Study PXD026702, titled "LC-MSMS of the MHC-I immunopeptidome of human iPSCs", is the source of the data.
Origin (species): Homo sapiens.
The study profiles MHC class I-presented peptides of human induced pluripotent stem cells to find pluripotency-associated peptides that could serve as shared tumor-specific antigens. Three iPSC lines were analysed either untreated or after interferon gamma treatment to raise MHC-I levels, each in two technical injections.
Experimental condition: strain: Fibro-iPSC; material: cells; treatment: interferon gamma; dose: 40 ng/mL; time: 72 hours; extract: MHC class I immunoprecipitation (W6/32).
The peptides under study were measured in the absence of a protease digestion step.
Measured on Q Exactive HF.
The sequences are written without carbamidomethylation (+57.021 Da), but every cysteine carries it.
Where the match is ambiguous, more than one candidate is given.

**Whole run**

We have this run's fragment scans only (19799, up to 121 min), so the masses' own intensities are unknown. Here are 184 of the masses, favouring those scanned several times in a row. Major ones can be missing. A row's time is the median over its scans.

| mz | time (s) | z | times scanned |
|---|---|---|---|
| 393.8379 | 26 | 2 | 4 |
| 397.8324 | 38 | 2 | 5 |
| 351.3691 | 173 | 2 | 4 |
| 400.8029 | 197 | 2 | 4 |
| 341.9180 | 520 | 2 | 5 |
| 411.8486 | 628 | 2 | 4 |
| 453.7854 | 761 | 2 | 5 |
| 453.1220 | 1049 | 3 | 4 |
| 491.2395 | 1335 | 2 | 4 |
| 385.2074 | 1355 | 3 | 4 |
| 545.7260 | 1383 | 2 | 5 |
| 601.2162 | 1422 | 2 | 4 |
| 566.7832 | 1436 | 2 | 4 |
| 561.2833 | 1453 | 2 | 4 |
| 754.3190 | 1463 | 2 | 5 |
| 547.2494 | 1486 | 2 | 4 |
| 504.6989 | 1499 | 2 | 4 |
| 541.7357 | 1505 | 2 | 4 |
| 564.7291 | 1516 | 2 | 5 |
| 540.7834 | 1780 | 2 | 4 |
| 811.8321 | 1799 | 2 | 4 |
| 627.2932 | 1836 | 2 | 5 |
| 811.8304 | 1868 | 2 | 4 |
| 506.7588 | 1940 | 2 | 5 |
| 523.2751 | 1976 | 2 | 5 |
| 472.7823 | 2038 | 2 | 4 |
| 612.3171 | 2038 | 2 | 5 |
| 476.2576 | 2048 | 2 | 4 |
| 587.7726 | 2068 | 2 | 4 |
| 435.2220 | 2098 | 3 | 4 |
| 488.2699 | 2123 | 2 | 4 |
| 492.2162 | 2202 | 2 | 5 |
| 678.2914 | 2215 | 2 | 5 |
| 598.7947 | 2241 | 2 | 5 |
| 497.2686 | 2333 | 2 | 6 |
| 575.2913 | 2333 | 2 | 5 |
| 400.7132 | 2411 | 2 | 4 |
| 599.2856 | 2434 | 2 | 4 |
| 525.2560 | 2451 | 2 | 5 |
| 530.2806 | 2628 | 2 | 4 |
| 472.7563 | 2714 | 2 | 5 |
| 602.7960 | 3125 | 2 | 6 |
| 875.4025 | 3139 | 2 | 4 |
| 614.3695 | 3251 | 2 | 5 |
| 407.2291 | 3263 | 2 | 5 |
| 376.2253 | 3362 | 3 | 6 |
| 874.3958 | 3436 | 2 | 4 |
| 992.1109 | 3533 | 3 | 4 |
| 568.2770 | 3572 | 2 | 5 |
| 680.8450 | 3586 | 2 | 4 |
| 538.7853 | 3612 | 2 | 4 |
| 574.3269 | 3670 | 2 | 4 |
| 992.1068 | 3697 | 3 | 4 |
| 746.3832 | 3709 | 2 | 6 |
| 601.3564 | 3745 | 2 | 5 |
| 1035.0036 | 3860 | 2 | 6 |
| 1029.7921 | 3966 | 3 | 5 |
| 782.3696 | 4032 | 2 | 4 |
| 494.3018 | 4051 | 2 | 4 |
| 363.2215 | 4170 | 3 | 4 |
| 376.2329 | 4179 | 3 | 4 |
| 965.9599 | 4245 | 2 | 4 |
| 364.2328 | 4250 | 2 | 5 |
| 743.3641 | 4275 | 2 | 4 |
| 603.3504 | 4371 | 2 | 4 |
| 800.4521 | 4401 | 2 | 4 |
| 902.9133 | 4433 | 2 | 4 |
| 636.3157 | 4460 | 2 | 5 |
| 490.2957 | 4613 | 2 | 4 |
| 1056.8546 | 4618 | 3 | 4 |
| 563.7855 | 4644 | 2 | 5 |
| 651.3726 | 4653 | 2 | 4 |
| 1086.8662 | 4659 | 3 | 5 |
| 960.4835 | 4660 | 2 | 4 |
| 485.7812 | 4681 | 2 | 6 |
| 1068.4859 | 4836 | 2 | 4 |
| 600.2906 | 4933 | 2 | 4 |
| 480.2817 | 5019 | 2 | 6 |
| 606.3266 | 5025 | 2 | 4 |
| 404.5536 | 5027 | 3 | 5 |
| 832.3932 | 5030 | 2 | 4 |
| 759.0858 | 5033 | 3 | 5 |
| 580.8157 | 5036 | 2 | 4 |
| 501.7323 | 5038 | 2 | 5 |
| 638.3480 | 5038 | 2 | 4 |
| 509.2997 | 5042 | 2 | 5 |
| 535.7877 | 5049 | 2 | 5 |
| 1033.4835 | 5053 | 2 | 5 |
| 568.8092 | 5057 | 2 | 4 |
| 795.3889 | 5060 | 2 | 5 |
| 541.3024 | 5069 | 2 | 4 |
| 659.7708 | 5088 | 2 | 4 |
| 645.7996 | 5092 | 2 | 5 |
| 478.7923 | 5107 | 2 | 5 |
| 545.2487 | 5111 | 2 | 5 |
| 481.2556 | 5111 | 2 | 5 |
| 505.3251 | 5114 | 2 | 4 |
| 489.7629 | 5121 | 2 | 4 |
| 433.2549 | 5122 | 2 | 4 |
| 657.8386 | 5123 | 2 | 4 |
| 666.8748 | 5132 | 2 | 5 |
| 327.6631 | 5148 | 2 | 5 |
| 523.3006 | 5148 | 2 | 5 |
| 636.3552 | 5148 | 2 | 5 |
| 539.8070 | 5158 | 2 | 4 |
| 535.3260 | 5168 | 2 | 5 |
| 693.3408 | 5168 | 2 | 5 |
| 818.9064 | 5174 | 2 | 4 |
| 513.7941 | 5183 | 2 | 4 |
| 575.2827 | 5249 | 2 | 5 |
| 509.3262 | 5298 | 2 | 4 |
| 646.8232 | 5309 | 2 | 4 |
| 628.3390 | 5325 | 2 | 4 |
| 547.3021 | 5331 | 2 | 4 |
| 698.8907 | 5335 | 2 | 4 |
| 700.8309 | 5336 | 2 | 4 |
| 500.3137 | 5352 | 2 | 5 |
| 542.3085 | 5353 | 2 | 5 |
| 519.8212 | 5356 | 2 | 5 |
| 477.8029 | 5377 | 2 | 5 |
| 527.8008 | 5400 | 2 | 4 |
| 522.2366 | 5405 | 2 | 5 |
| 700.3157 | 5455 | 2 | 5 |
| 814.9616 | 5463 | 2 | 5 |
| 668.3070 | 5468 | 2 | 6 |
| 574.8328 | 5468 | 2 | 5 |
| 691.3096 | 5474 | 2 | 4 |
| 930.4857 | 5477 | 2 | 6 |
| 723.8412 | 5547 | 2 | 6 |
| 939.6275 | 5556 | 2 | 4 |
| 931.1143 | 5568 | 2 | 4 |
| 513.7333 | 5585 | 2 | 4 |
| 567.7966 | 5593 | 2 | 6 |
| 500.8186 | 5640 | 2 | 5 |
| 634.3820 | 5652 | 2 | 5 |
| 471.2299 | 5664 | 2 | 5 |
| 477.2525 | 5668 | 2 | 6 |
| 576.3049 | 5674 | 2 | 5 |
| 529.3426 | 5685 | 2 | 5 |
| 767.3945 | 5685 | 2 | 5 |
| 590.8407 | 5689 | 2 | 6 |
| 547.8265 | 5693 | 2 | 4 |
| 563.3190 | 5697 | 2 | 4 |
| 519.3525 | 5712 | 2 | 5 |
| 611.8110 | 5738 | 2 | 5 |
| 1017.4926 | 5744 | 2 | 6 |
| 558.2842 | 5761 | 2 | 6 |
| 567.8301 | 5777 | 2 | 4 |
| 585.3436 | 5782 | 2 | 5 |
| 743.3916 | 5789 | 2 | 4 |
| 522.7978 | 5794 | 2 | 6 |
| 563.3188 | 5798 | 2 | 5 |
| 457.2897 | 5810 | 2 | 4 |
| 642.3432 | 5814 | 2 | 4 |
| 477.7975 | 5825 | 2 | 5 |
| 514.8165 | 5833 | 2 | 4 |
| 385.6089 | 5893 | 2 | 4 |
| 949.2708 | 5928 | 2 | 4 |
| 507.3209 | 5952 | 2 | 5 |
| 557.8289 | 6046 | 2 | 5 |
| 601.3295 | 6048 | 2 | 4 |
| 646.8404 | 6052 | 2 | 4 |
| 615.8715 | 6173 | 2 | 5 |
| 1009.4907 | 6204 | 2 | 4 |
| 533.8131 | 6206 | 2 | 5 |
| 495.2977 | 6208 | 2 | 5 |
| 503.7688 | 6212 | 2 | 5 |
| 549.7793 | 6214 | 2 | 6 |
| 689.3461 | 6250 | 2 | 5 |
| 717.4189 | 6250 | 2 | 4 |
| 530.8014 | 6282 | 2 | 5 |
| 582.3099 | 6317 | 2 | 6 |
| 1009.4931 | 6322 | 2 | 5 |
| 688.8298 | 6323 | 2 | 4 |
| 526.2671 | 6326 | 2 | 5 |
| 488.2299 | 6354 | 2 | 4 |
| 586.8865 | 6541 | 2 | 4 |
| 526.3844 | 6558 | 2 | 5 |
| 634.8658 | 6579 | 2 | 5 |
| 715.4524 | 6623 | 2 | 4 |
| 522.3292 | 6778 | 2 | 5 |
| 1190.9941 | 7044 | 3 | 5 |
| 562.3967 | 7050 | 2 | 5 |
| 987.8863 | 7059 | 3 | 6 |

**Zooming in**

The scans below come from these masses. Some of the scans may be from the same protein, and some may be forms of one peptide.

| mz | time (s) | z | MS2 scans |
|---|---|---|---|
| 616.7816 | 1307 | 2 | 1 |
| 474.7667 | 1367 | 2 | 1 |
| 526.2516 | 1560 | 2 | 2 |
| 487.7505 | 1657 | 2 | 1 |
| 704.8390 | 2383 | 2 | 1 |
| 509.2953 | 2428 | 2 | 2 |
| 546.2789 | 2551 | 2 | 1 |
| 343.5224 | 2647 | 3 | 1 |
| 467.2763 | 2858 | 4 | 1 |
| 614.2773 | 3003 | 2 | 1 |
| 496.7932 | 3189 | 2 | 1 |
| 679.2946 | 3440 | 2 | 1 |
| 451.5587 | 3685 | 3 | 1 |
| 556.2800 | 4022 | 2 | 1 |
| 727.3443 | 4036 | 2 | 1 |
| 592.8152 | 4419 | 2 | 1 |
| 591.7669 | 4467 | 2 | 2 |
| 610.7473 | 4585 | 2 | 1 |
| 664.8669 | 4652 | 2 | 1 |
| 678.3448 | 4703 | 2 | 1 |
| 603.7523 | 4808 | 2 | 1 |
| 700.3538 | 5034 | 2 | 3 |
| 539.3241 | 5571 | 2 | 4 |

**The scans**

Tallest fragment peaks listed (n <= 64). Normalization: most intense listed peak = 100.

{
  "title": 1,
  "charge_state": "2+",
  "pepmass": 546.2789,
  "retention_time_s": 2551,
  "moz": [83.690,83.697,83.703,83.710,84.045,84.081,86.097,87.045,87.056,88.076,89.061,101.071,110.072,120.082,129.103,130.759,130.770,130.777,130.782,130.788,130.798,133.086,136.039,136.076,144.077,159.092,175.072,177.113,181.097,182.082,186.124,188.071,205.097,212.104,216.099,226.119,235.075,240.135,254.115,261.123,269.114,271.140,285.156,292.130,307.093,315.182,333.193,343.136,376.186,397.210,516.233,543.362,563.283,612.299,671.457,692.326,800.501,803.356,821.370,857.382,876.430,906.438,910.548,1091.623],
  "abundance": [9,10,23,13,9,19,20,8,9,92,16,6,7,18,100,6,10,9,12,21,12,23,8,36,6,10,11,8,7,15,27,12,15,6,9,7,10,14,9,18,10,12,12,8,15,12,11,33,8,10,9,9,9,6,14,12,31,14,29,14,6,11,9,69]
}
Possible sequences: {"GKFFSQKSY": 0.90}
Peak labels: 84.045 (Q-NH3 immonium) | 84.081 (K-NH3 immonium) | 101.071 (Q immonium) | 120.082 (F immonium) | 136.076 (Y immonium) | 182.082 (y1) | 186.124 (b2) | 269.114 (y2) | 315.182 (b3-H2O) | 333.193 (b3) | 397.210 (y3) | 612.299 (y5) | 906.438 (y7)

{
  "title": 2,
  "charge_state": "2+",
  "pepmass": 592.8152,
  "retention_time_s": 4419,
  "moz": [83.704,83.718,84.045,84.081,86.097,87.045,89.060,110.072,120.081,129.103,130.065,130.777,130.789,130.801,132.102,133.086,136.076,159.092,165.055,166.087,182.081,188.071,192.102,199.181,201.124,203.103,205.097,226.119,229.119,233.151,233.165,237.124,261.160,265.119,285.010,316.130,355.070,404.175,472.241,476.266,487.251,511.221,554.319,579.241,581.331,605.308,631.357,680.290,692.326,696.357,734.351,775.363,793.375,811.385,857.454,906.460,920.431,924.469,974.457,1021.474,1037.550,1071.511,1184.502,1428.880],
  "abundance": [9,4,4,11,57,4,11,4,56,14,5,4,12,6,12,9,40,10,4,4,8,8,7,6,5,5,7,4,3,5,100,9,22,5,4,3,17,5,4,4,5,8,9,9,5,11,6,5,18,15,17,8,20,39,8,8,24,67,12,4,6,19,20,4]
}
Possible sequences: {"FLIDDKGYTL": 0.99}
Peak labels: 84.081 (K-NH3 immonium) | 86.097 (L/I immonium) | 120.081 (F immonium) | 132.102 (y1) | 136.076 (Y immonium) | 201.124 (internal ID-CO) | 229.119 (internal ID) | 233.151 (y2) | 233.165 (a2) | 237.124 (internal YT-CO) | 261.160 (b2) | 265.119 (internal YT) | 472.241 (internal IDDK) | 581.331 (y5) | 696.357 (y6) | 793.375 (y7-H2O) | 811.385 (y7) | 906.460 (y8-H2O) | 924.469 (y8) | 1037.550 (y9)

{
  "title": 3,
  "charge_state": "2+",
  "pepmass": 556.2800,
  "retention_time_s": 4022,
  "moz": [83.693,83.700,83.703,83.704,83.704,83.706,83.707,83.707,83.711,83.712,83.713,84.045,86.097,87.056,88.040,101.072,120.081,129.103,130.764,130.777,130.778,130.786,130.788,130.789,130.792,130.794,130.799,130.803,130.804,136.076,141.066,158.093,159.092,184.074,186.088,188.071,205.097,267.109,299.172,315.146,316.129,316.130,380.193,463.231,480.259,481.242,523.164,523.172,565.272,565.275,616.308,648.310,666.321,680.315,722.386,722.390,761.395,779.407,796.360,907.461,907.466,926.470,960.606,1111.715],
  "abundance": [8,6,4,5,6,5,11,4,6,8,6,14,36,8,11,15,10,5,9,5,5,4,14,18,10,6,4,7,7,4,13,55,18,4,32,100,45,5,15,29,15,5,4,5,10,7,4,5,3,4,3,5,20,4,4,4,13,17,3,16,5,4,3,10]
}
Possible sequences: {"NAIEHTLQW": 0.99}
Peak labels: 84.045 (E-H2O immonium) | 86.097 (L/I immonium) | 87.056 (a1) | 101.072 (Q immonium) | 158.093 (a2) | 159.092 (W immonium) | 186.088 (b2) | 205.097 (y1) | 267.109 (internal EH) | 299.172 (b3) | 315.146 (y2-H2O) | 316.129 (y2-NH3) | 380.193 (internal IEH) | 480.259 (internal HTLQ) | 481.242 (internal IEHT) | 565.272 (b5) | 648.310 (b6-H2O) | 666.321 (b6) | 761.395 (b7-H2O) | 779.407 (b7) | 796.360 (y6-NH3) | 907.461 (b8) | 926.470 (y7)

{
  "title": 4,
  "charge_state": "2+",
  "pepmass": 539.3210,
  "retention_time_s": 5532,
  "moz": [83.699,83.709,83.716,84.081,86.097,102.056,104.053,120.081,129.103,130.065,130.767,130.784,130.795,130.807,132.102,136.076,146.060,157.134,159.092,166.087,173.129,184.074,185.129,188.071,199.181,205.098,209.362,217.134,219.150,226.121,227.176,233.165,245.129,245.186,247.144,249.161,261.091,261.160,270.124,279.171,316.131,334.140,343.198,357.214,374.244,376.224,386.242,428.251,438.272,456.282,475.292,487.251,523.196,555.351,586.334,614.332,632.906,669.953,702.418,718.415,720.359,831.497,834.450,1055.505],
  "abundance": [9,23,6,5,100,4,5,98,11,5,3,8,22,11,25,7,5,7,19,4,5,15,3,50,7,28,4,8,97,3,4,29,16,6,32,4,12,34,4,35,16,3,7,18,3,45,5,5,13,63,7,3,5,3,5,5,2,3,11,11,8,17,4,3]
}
Possible sequences: {"FVLDKVPFL": 0.99}
Peak labels: 84.081 (K-NH3 immonium) | 86.097 (L/I immonium) | 120.081 (F immonium) | 132.102 (y1) | 217.134 (internal PF-CO) | 219.150 (a2) | 245.129 (internal PF) | 247.144 (b2) | 261.160 (y2-H2O) | 279.171 (y2) | 343.198 (b6-NH3 2+) | 357.214 (internal LDK) | 376.224 (y3) | 456.282 (internal VLDK) | 475.292 (y4) | 702.418 (b6) | 718.415 (y6) | 831.497 (y7)

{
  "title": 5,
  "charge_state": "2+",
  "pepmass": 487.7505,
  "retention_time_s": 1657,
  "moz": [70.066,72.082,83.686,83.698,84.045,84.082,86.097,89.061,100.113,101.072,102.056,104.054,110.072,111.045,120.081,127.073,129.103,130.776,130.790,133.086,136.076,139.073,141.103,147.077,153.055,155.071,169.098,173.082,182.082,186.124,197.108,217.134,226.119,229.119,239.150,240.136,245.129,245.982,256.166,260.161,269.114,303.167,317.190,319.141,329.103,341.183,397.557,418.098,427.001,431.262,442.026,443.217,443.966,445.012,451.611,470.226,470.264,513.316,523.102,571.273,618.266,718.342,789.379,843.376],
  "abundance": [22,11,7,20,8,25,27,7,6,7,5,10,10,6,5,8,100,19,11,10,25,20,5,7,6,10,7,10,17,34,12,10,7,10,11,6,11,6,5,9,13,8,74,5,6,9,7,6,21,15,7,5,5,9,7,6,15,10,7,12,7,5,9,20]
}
Possible sequences: {"GKAFSSKSY": 0.99}
Peak labels: 84.082 (K-NH3 immonium) | 120.081 (F immonium) | 136.076 (Y immonium) | 169.098 (b2-NH3) | 182.082 (y1) | 186.124 (b2) | 239.150 (b3-H2O) | 240.136 (b3-NH3) | 269.114 (y2) | 571.273 (y5) | 718.342 (y6) | 789.379 (y7)

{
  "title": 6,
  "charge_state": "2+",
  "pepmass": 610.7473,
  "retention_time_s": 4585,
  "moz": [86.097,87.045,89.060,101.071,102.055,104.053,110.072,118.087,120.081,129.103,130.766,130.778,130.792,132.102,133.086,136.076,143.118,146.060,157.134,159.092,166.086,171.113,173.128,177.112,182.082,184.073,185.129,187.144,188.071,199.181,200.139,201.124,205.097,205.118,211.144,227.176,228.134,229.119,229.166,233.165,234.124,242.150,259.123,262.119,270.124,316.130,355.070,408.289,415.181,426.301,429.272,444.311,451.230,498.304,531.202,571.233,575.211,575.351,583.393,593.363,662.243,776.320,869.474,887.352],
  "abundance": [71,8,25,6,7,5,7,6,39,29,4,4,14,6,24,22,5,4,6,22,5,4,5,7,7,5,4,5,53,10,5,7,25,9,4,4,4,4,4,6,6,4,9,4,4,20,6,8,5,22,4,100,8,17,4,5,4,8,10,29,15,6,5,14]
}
Possible sequences: {"MPWCSPQEW": 0.90}
Peak labels: 101.071 (Q immonium) | 102.055 (E immonium) | 104.053 (M immonium) | 159.092 (W immonium) | 205.097 (y1) | 316.130 (y2-H2O) | 415.181 (b3) | 575.211 (b4) | 662.243 (b5) | 887.352 (b7)

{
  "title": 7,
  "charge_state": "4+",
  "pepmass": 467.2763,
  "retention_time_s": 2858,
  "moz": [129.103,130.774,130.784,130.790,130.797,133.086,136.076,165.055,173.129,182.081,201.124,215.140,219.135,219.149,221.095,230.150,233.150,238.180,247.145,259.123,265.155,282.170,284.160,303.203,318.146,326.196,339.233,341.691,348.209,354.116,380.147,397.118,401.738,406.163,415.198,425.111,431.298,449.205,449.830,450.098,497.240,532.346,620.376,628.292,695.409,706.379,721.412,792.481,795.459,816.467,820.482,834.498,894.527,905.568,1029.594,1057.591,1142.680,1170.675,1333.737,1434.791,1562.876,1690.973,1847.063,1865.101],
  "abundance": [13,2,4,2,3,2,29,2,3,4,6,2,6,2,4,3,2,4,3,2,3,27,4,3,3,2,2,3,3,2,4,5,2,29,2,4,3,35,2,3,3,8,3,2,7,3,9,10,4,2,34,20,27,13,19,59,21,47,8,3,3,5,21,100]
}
Possible sequences: no reliable match

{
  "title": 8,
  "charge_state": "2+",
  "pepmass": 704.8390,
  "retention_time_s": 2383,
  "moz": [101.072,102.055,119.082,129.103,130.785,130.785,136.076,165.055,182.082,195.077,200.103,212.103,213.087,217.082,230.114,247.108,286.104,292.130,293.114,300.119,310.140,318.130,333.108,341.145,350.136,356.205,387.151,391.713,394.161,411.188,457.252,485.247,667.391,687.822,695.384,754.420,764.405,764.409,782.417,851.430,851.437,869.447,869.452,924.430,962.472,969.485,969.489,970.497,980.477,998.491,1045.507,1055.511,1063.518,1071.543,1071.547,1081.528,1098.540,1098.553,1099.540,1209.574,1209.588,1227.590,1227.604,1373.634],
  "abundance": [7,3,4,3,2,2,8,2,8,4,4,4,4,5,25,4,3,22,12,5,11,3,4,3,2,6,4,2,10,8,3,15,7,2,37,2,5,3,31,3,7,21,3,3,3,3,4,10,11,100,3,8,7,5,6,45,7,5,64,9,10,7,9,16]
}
Possible sequences: {"AQREPLSSETQY": 0.99}
Peak labels: 101.072 (Q immonium) | 102.055 (E immonium) | 136.076 (Y immonium) | 182.082 (y1) | 200.103 (b2) | 212.103 (internal TQ-H2O) | 217.082 (internal SE) | 230.114 (internal TQ) | 292.130 (y2-H2O) | 293.114 (y2-NH3) | 300.119 (internal SET-H2O) | 310.140 (y2) | 318.130 (internal SET) | 356.205 (b3) | 391.713 (b7 2+) | 394.161 (y3-NH3) | 411.188 (y3) | 457.252 (a4) | 485.247 (b4) | 667.391 (a6) | 695.384 (b6) | 754.420 (a7) | 764.405 (b7-H2O) | 782.417 (b7) | 851.437 (b8-H2O) | 869.447 (b8) | 924.430 (y8) | 970.497 (a9) | 980.477 (b9-H2O) | 998.491 (b9) | 1071.543 (a10) | 1081.528 (b10-H2O) | 1099.540 (b10) | 1209.574 (y10) | 1209.588 (b11-H2O) | 1227.590 (b11)

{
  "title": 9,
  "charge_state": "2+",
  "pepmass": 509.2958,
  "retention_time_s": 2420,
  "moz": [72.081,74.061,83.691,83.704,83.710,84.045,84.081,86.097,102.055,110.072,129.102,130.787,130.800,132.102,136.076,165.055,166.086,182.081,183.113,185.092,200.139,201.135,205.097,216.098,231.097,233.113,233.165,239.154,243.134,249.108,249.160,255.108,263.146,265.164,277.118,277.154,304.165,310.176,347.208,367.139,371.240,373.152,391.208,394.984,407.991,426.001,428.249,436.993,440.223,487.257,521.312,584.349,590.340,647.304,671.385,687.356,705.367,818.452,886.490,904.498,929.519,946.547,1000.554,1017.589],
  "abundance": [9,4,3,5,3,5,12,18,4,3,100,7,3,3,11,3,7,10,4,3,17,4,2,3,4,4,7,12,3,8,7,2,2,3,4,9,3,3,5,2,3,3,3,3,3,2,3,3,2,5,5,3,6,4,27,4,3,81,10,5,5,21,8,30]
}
Possible sequences: {"AKFSRPAQL": 0.99}
Peak labels: 84.045 (Q-NH3 immonium) | 84.081 (K-NH3 immonium) | 86.097 (L/I immonium) | 132.102 (y1) | 183.113 (b2-NH3) | 200.139 (b2) | 243.134 (y2-NH3) | 347.208 (b3) | 391.208 (internal FSR) | 428.249 (y4) | 584.349 (y5) | 590.340 (b5) | 671.385 (y6) | 818.452 (y7) | 886.490 (b8) | 929.519 (y8-NH3) | 946.547 (y8) | 1017.589 (prec)

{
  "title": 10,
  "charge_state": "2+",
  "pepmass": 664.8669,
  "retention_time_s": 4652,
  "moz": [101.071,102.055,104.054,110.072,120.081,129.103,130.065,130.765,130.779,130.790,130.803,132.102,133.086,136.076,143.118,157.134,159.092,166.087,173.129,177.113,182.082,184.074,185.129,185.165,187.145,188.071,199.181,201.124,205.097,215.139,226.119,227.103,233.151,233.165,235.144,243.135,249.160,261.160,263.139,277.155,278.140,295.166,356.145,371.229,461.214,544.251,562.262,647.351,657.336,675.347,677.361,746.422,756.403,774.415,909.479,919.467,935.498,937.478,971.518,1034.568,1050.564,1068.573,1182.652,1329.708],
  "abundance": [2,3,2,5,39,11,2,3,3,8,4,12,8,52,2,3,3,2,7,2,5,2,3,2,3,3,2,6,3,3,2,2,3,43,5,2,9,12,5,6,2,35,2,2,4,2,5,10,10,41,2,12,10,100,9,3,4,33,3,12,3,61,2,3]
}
Possible sequences: {"FLPPEHTIVYI": 0.99}
Peak labels: 102.055 (E immonium) | 110.072 (H immonium) | 120.081 (F immonium) | 132.102 (y1) | 136.076 (Y immonium) | 187.145 (internal TI-CO) | 215.139 (internal TI) | 227.103 (internal PE) | 233.165 (a2) | 235.144 (internal VY-CO) | 261.160 (b2) | 263.139 (internal VY) | 277.155 (y2-H2O) | 295.166 (y2) | 461.214 (internal PPEH) | 562.262 (internal PPEHT) | 675.347 (internal PPEHTI) | 677.361 (internal PEHTIV) | 935.498 (b8) | 971.518 (y8) | 1034.568 (b9) | 1050.564 (y9-H2O) | 1068.573 (y9)

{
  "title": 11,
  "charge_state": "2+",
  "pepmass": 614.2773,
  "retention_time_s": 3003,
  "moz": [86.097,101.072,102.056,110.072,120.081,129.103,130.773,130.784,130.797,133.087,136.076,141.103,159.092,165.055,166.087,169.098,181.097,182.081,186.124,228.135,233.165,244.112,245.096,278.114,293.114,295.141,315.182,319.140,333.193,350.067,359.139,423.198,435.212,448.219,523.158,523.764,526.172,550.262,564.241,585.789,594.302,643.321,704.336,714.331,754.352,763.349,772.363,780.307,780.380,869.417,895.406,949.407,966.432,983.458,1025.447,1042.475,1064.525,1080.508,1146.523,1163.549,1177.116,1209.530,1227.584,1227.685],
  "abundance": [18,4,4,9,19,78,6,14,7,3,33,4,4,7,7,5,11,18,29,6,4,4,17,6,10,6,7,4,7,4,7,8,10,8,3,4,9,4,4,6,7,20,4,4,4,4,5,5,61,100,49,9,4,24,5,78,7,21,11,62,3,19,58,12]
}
Possible sequences: {"M[Oxidation]PNPEGRYTF": 0.99}
Peak labels: 102.056 (E immonium) | 120.081 (F immonium) | 136.076 (Y immonium) | 166.087 (y1) | 181.097 (b2-CH4SO) | 245.096 (b2) | 295.141 (b3-CH4SO) | 359.139 (b3) | 435.212 (y7 2+) | 643.321 (y5) | 704.336 (internal PEGRYT) | 754.352 (y6-H2O) | 772.363 (y6) | 869.417 (y7) | 966.432 (y8-NH3) | 983.458 (y8) | 1080.508 (y9)
Likely interfering peptide: GKFDWRQQY, 2+, precursor 614.30. Ions: 182.081 (y1) | 186.124 (b2) | 333.193 (b3) | 448.219 (b4) | 594.302 (y4) | 780.380 (y5) | 895.406 (y6) | 1042.475 (y7)

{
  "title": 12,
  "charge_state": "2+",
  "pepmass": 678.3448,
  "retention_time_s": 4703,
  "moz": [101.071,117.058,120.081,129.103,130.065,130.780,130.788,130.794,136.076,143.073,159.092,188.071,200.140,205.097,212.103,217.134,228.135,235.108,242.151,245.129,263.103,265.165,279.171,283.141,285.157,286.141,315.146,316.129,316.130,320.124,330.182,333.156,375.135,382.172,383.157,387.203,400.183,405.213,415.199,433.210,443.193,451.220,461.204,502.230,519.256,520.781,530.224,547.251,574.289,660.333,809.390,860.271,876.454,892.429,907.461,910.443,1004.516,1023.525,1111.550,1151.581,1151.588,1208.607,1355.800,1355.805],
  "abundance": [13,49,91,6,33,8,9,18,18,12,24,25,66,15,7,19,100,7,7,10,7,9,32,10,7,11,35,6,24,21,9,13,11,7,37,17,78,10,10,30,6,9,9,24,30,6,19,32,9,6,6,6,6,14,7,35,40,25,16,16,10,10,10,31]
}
Against scan 3, the neutral mass is about 244.13 Da heavier. Shared peaks include scan 3's y1. Moved by the same mass: that scan's b5 to 809.390 (b7 here), b6 to 910.443 (b8 here), b7 to 1023.525 (b9 here), b8 to 1151.581 (b10 here).
Possible sequences: {"FPNAIEHTLQW": 0.90}
Peak labels: 101.071 (Q immonium) | 120.081 (F immonium) | 159.092 (W immonium) | 205.097 (y1) | 217.134 (a2) | 245.129 (b2) | 283.141 (internal PNA) | 315.146 (y2-H2O) | 316.129 (y2-NH3) | 333.156 (y2) | 809.390 (b7) | 892.429 (b8-H2O) | 910.443 (b8) | 1023.525 (b9) | 1111.550 (y9) | 1151.581 (b10) | 1208.607 (y10)

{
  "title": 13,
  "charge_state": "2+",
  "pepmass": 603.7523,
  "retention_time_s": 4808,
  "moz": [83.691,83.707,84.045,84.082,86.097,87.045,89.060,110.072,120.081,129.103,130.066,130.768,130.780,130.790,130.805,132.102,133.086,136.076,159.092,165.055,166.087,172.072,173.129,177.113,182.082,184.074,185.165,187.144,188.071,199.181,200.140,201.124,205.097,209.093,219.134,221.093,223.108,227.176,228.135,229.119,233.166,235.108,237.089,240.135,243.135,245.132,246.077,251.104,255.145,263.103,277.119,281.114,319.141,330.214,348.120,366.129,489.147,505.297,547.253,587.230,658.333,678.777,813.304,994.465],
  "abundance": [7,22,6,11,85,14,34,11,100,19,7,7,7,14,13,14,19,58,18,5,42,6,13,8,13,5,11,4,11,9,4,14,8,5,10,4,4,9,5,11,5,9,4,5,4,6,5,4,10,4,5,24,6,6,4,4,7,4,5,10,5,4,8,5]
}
Possible sequences: {"YSDEFGNLDF": 0.99}
Peak labels: 84.045 (E-H2O immonium) | 86.097 (L/I immonium) | 120.081 (F immonium) | 136.076 (Y immonium) | 166.087 (y1) | 172.072 (internal GN) | 200.140 (internal NL-CO) | 201.124 (internal LD-CO) | 205.097 (internal FG) | 223.108 (a2) | 228.135 (internal NL) | 229.119 (internal LD) | 251.104 (b2) | 263.103 (y2-H2O) | 277.119 (internal EF) | 281.114 (y2) | 319.141 (internal FGN) | 348.120 (b3-H2O) | 366.129 (b3) | 547.253 (y5-H2O) | 813.304 (b7)

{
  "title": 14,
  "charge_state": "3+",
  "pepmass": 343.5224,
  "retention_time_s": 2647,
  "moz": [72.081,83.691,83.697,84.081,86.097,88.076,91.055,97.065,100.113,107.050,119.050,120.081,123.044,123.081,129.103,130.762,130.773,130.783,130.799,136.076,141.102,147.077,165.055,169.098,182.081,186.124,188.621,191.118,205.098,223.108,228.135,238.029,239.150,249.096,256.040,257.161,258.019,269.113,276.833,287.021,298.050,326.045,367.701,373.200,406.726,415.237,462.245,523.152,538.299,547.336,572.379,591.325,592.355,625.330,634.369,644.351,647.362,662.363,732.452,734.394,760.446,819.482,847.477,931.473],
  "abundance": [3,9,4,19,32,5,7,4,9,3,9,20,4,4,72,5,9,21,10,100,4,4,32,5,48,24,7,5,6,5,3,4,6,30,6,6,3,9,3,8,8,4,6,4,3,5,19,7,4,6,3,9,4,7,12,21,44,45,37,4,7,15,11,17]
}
Possible sequences: {"GKAFSRISY": 0.90}
Peak labels: 84.081 (K-NH3 immonium) | 86.097 (L/I immonium) | 120.081 (b3-H2O 2+) | 136.076 (Y immonium) | 169.098 (b2-NH3) | 182.081 (y1) | 186.124 (b2) | 239.150 (b3-H2O) | 257.161 (b3) | 269.113 (y2) | 415.237 (b8-H2O 2+) | 462.245 (internal AFSR) | 538.299 (y4) | 625.330 (y5) | 647.362 (b6) | 732.452 (a7) | 760.446 (b7) | 819.482 (a8) | 847.477 (b8)

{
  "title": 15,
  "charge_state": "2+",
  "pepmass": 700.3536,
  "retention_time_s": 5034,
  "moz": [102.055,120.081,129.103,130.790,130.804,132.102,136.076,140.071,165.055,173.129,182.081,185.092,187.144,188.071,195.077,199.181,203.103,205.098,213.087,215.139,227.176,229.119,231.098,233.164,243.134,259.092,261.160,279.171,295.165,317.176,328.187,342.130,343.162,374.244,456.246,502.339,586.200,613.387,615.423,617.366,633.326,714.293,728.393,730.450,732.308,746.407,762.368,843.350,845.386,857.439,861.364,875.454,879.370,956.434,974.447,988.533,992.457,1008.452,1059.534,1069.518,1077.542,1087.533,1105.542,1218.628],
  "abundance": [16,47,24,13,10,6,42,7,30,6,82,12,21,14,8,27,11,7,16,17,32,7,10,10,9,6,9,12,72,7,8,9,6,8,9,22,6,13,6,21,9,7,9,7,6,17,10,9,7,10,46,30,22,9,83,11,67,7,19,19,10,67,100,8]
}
Possible sequences: {"ETEEDKFLLLY": 0.99}
Peak labels: 102.055 (a1) | 120.081 (F immonium) | 136.076 (Y immonium) | 182.081 (y1) | 199.181 (internal LL-CO) | 203.103 (a2) | 213.087 (b2-H2O) | 227.176 (internal LL) | 231.098 (b2) | 233.164 (internal FL-CO) | 259.092 (internal EE) | 261.160 (internal FL) | 295.165 (y2) | 342.130 (b3-H2O) | 374.244 (internal FLL) | 502.339 (internal KFLL) | 586.200 (b5-H2O) | 714.293 (b6-H2O) | 732.308 (b6) | 861.364 (b7-H2O) | 879.370 (b7) | 974.447 (b8-H2O) | 992.457 (b8) | 1077.542 (a9) | 1087.533 (b9-H2O) | 1105.542 (b9) | 1218.628 (b10)

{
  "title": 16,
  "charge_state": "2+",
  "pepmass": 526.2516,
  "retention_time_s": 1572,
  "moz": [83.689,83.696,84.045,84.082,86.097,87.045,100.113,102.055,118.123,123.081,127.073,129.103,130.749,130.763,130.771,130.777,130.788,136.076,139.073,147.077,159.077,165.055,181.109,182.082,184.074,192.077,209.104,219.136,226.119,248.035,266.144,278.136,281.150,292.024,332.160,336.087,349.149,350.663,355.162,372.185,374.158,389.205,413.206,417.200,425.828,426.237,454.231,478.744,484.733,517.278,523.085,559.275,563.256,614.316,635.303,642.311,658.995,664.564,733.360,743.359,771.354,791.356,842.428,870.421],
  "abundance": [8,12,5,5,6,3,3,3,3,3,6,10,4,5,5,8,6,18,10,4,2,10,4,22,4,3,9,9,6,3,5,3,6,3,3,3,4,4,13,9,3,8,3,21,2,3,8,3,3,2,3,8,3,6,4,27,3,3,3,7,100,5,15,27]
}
Possible sequences: {"AHAHPQEVY": 0.99}
Peak labels: 84.045 (E-H2O immonium) | 102.055 (E immonium) | 136.076 (Y immonium) | 181.109 (a2) | 182.082 (y1) | 209.104 (b2) | 226.119 (internal PQ) | 281.150 (y2) | 355.162 (internal PQE) | 389.205 (a4) | 417.200 (b4) | 454.231 (internal PQEV) | 614.316 (a6) | 635.303 (y5) | 642.311 (b6) | 743.359 (a7) | 771.354 (b7) | 842.428 (a8) | 870.421 (b8)

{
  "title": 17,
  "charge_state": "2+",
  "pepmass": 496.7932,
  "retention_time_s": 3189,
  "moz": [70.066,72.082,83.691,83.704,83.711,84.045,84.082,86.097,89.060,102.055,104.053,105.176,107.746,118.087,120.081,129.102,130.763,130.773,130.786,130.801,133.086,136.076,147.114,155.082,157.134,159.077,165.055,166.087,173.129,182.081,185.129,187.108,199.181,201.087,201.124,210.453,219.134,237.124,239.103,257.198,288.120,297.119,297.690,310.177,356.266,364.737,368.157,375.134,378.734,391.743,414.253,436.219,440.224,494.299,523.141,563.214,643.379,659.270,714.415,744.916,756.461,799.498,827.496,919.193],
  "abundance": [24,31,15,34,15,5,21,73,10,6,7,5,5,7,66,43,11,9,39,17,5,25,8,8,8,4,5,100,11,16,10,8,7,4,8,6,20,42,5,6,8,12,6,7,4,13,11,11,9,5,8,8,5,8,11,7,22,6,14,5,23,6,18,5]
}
Possible sequences: {"KKVTGELAF": 0.98}
Peak labels: 72.082 (V immonium) | 84.045 (E-H2O immonium) | 84.082 (K-NH3 immonium) | 86.097 (L/I immonium) | 102.055 (E immonium) | 120.081 (F immonium) | 157.134 (internal LA-CO) | 159.077 (internal TG) | 166.087 (y1) | 173.129 (internal VT-CO) | 185.129 (internal LA) | 201.124 (internal VT) | 237.124 (y2) | 257.198 (b2) | 288.120 (internal TGE) | 356.266 (b3) | 378.734 (b7 2+) | 414.253 (b8 2+) | 643.379 (b6) | 756.461 (b7) | 827.496 (b8)

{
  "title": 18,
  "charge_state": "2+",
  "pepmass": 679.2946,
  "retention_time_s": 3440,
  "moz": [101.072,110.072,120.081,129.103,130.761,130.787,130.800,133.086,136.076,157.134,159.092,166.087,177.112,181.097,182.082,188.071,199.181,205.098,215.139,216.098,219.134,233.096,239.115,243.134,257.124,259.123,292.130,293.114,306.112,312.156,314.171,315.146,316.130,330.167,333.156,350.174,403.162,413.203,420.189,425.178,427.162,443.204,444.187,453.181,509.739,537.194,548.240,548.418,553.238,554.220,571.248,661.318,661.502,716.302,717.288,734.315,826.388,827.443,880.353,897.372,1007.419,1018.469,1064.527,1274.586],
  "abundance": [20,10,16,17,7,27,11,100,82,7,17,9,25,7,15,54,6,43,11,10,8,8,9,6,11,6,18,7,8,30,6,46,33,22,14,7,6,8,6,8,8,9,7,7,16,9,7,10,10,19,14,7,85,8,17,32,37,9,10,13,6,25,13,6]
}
Possible sequences: {"QANQEYYQQW": 0.99}
Peak labels: 101.072 (a1) | 136.076 (Y immonium) | 159.092 (W immonium) | 205.098 (y1) | 315.146 (y2-H2O) | 316.130 (y2-NH3) | 333.156 (y2) | 420.189 (internal YQQ) | 425.178 (b4-NH3) | 443.204 (y3-H2O) | 444.187 (y3-NH3) | 553.238 (b5-H2O) | 554.220 (b5-NH3) | 571.248 (b5) | 716.302 (b6-H2O) | 717.288 (b6-NH3) | 734.315 (b6) | 880.353 (b7-NH3) | 897.372 (b7) | 1007.419 (b8-H2O)

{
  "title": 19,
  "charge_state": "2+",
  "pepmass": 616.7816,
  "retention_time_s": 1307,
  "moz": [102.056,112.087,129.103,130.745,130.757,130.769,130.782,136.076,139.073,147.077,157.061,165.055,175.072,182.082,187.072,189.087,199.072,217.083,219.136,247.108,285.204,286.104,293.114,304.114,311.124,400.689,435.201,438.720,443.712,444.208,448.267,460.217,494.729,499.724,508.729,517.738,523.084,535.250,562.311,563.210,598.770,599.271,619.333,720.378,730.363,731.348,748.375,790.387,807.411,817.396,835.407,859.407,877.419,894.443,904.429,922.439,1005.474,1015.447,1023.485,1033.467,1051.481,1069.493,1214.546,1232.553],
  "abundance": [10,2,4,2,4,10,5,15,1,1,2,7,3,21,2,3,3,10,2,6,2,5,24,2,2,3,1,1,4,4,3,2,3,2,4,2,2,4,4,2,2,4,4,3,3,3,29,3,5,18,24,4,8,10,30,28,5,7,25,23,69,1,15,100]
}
Possible sequences: {"RKYNGESSEY": 0.99}
Peak labels: 102.056 (E immonium) | 112.087 (R-NH3 immonium) | 136.076 (Y immonium) | 147.077 (internal SS-CO) | 157.061 (internal SS-H2O) | 175.072 (internal SS) | 182.082 (y1) | 187.072 (internal GE) | 189.087 (internal ES-CO) | 199.072 (internal ES-H2O) | 217.083 (internal ES) | 285.204 (b2) | 286.104 (internal ESS-H2O) | 293.114 (y2-H2O) | 304.114 (internal ESS) | 311.124 (y2) | 448.267 (b3) | 562.311 (b4) | 619.333 (b5) | 720.378 (a6) | 730.363 (b6-H2O) | 731.348 (b6-NH3) | 748.375 (b6) | 807.411 (a7) | 817.396 (b7-H2O) | 835.407 (b7) | 894.443 (a8) | 904.429 (b8-H2O) | 922.439 (b8) | 1023.485 (a9) | 1033.467 (b9-H2O) | 1051.481 (b9) | 1232.553 (prec)

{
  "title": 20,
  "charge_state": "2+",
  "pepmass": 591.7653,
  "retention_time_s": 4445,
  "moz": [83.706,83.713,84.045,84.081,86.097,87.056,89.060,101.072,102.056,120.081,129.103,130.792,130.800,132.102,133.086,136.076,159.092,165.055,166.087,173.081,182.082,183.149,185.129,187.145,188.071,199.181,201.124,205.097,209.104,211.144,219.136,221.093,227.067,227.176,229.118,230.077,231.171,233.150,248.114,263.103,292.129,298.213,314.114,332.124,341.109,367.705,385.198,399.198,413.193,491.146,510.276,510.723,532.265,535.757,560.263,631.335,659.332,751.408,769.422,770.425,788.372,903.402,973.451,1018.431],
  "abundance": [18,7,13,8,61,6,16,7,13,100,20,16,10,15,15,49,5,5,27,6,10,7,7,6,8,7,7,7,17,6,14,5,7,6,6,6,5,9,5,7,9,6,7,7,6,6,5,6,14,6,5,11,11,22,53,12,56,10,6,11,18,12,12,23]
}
Possible sequences: {"HAGFFVEDNF": 0.99}
Peak labels: 84.045 (E-H2O immonium) | 87.056 (N immonium) | 102.056 (E immonium) | 120.081 (F immonium) | 166.087 (y1) | 209.104 (b2) | 248.114 (b3-H2O) | 263.103 (y2-NH3) | 385.198 (a4) | 413.193 (b4) | 532.265 (a5) | 560.263 (b5) | 631.335 (a6) | 659.332 (b6) | 788.372 (b7) | 903.402 (b8)

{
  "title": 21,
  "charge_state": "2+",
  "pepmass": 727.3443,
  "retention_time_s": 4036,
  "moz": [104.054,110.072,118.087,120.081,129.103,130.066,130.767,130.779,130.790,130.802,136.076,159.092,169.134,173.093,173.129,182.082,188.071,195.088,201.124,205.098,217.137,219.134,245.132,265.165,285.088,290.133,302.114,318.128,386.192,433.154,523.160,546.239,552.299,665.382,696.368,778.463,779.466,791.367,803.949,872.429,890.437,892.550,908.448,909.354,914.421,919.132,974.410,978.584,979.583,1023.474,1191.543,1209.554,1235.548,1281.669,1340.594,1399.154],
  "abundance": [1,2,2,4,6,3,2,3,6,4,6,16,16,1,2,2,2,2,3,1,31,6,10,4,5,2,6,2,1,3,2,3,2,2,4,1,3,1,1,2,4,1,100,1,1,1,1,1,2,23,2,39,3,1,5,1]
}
Possible sequences: {"IMWDPDRYGTTV": 0.99}
Peak labels: 104.054 (M immonium) | 118.087 (y1) | 136.076 (Y immonium) | 159.092 (W immonium) | 201.124 (y2-H2O) | 217.137 (a2) | 219.134 (y2) | 245.132 (b2) | 290.133 (internal MW-CO) | 302.114 (internal WD) | 318.128 (internal MW) | 433.154 (internal MWD) | 546.239 (b4) | 696.368 (y6) | 890.437 (y8-H2O) | 908.448 (y8) | 914.421 (b7) | 1023.474 (y9) | 1191.543 (y10-H2O) | 1209.554 (y10) | 1235.548 (b10) | 1340.594 (y11)

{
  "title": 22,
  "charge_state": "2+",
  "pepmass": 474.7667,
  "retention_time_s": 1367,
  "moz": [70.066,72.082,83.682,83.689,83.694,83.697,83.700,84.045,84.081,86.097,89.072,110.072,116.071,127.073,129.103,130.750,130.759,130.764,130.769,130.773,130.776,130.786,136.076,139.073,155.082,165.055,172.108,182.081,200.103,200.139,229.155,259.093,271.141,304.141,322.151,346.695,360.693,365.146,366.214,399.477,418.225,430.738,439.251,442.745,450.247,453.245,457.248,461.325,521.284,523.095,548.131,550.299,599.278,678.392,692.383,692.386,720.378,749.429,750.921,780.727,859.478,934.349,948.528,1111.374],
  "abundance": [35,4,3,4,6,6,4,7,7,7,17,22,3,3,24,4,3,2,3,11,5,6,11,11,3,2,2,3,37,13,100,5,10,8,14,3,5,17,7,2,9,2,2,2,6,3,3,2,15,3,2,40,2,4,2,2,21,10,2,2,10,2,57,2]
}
Possible sequences: {"NVGKPSHLP": 0.99}
Peak labels: 70.066 (P immonium) | 72.082 (V immonium) | 84.081 (K-NH3 immonium) | 86.097 (L/I immonium) | 110.072 (H immonium) | 116.071 (y1) | 229.155 (y2) | 271.141 (b3) | 304.141 (internal PSH-H2O) | 322.151 (internal PSH) | 360.693 (b7 2+) | 366.214 (y3) | 450.247 (internal KPSH) | 453.245 (y4) | 550.299 (y5) | 678.392 (y6) | 692.386 (a7) | 720.378 (b7) | 948.528 (prec)

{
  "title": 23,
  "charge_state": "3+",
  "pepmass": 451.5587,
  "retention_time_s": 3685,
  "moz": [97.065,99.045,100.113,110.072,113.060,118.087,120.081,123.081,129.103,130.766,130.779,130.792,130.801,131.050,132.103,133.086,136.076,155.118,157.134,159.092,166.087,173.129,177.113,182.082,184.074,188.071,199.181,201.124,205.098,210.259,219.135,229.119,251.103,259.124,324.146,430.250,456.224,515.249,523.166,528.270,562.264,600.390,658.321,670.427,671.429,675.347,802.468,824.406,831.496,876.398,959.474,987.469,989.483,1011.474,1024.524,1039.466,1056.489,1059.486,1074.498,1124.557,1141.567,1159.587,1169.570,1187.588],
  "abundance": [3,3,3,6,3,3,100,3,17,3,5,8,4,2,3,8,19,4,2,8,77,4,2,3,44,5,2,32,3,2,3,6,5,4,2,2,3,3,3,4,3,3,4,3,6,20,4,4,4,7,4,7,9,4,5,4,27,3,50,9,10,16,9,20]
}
Possible sequences: {"KKWHEDYSLF": 0.98}
Peak labels: 110.072 (H immonium) | 120.081 (F immonium) | 129.103 (b2 2+) | 136.076 (Y immonium) | 159.092 (W immonium) | 166.087 (y1) | 173.129 (internal SL-CO) | 201.124 (internal SL) | 251.103 (internal YS) | 324.146 (internal WH) | 824.406 (b6) | 959.474 (a7) | 987.469 (b7) | 1056.489 (b8-H2O) | 1074.498 (b8) | 1159.587 (a9) | 1169.570 (b9-H2O) | 1187.588 (b9)

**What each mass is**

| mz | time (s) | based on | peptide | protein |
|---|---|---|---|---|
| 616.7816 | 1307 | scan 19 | RKYNGESSEY | CECR2 |
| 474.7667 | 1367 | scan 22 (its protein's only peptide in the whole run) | NVGKPSHLP | ZNF844 (rests on one peptide) |
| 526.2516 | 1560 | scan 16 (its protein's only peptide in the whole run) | AHAHPQEVY | SLC39A6 (rests on one peptide) |
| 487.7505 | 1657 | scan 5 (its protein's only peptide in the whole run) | GKAFSSKSY | ZNF26 (or a close relative) (rests on one peptide) |
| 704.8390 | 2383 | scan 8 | AQREPLSSETQY | PIPSL (or a close relative) |
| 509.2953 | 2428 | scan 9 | AKFSRPAQL | UBA1 |
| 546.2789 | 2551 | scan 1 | GKFFSQKSY | RBAK |
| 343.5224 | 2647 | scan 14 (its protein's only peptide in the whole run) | GKAFSRISY | ZNF791 (or a close relative) (rests on one peptide) |
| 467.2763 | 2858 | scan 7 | unknown | - |
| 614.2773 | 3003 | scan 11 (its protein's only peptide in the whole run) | M[Oxidation]PNPEGRYTF | ERBB2 (rests on one peptide) |
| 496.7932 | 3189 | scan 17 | KKVTGELAF | NCAPG2 |
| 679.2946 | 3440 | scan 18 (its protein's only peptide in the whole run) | QANQEYYQQW | PER1 (rests on one peptide) |
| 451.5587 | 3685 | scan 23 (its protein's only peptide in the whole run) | KKWHEDYSLF | USP28 (rests on one peptide) |
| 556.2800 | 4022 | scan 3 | NAIEHTLQW | UBA1 |
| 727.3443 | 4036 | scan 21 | IMWDPDRYGTTV | MPP2 |
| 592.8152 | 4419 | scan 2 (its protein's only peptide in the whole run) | FLIDDKGYTL | CACHD1 (rests on one peptide) |
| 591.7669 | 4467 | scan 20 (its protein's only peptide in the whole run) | HAGFFVEDNF | PCED1B (rests on one peptide) |
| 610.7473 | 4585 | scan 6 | MPWCSPQEW | GEMIN4 |
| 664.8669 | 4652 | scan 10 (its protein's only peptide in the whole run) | FLPPEHTIVYI | FIG4 (rests on one peptide) |
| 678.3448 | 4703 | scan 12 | FPNAIEHTLQW | UBA1 |
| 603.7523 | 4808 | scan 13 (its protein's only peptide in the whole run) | YSDEFGNLDF | MCM8 (rests on one peptide) |
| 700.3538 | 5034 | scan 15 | ETEEDKFLLLY | DDX56 |
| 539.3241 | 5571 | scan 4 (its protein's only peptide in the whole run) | FVLDKVPFL | ANLN (rests on one peptide) |

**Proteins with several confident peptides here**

- Scans 3, 9 and 12: 3 peptides of Ubiquitin-like modifier-activating enzyme 1 (UBA1, P22314). These scans cover residues 321-329 and 637-647 of its 1058 residues.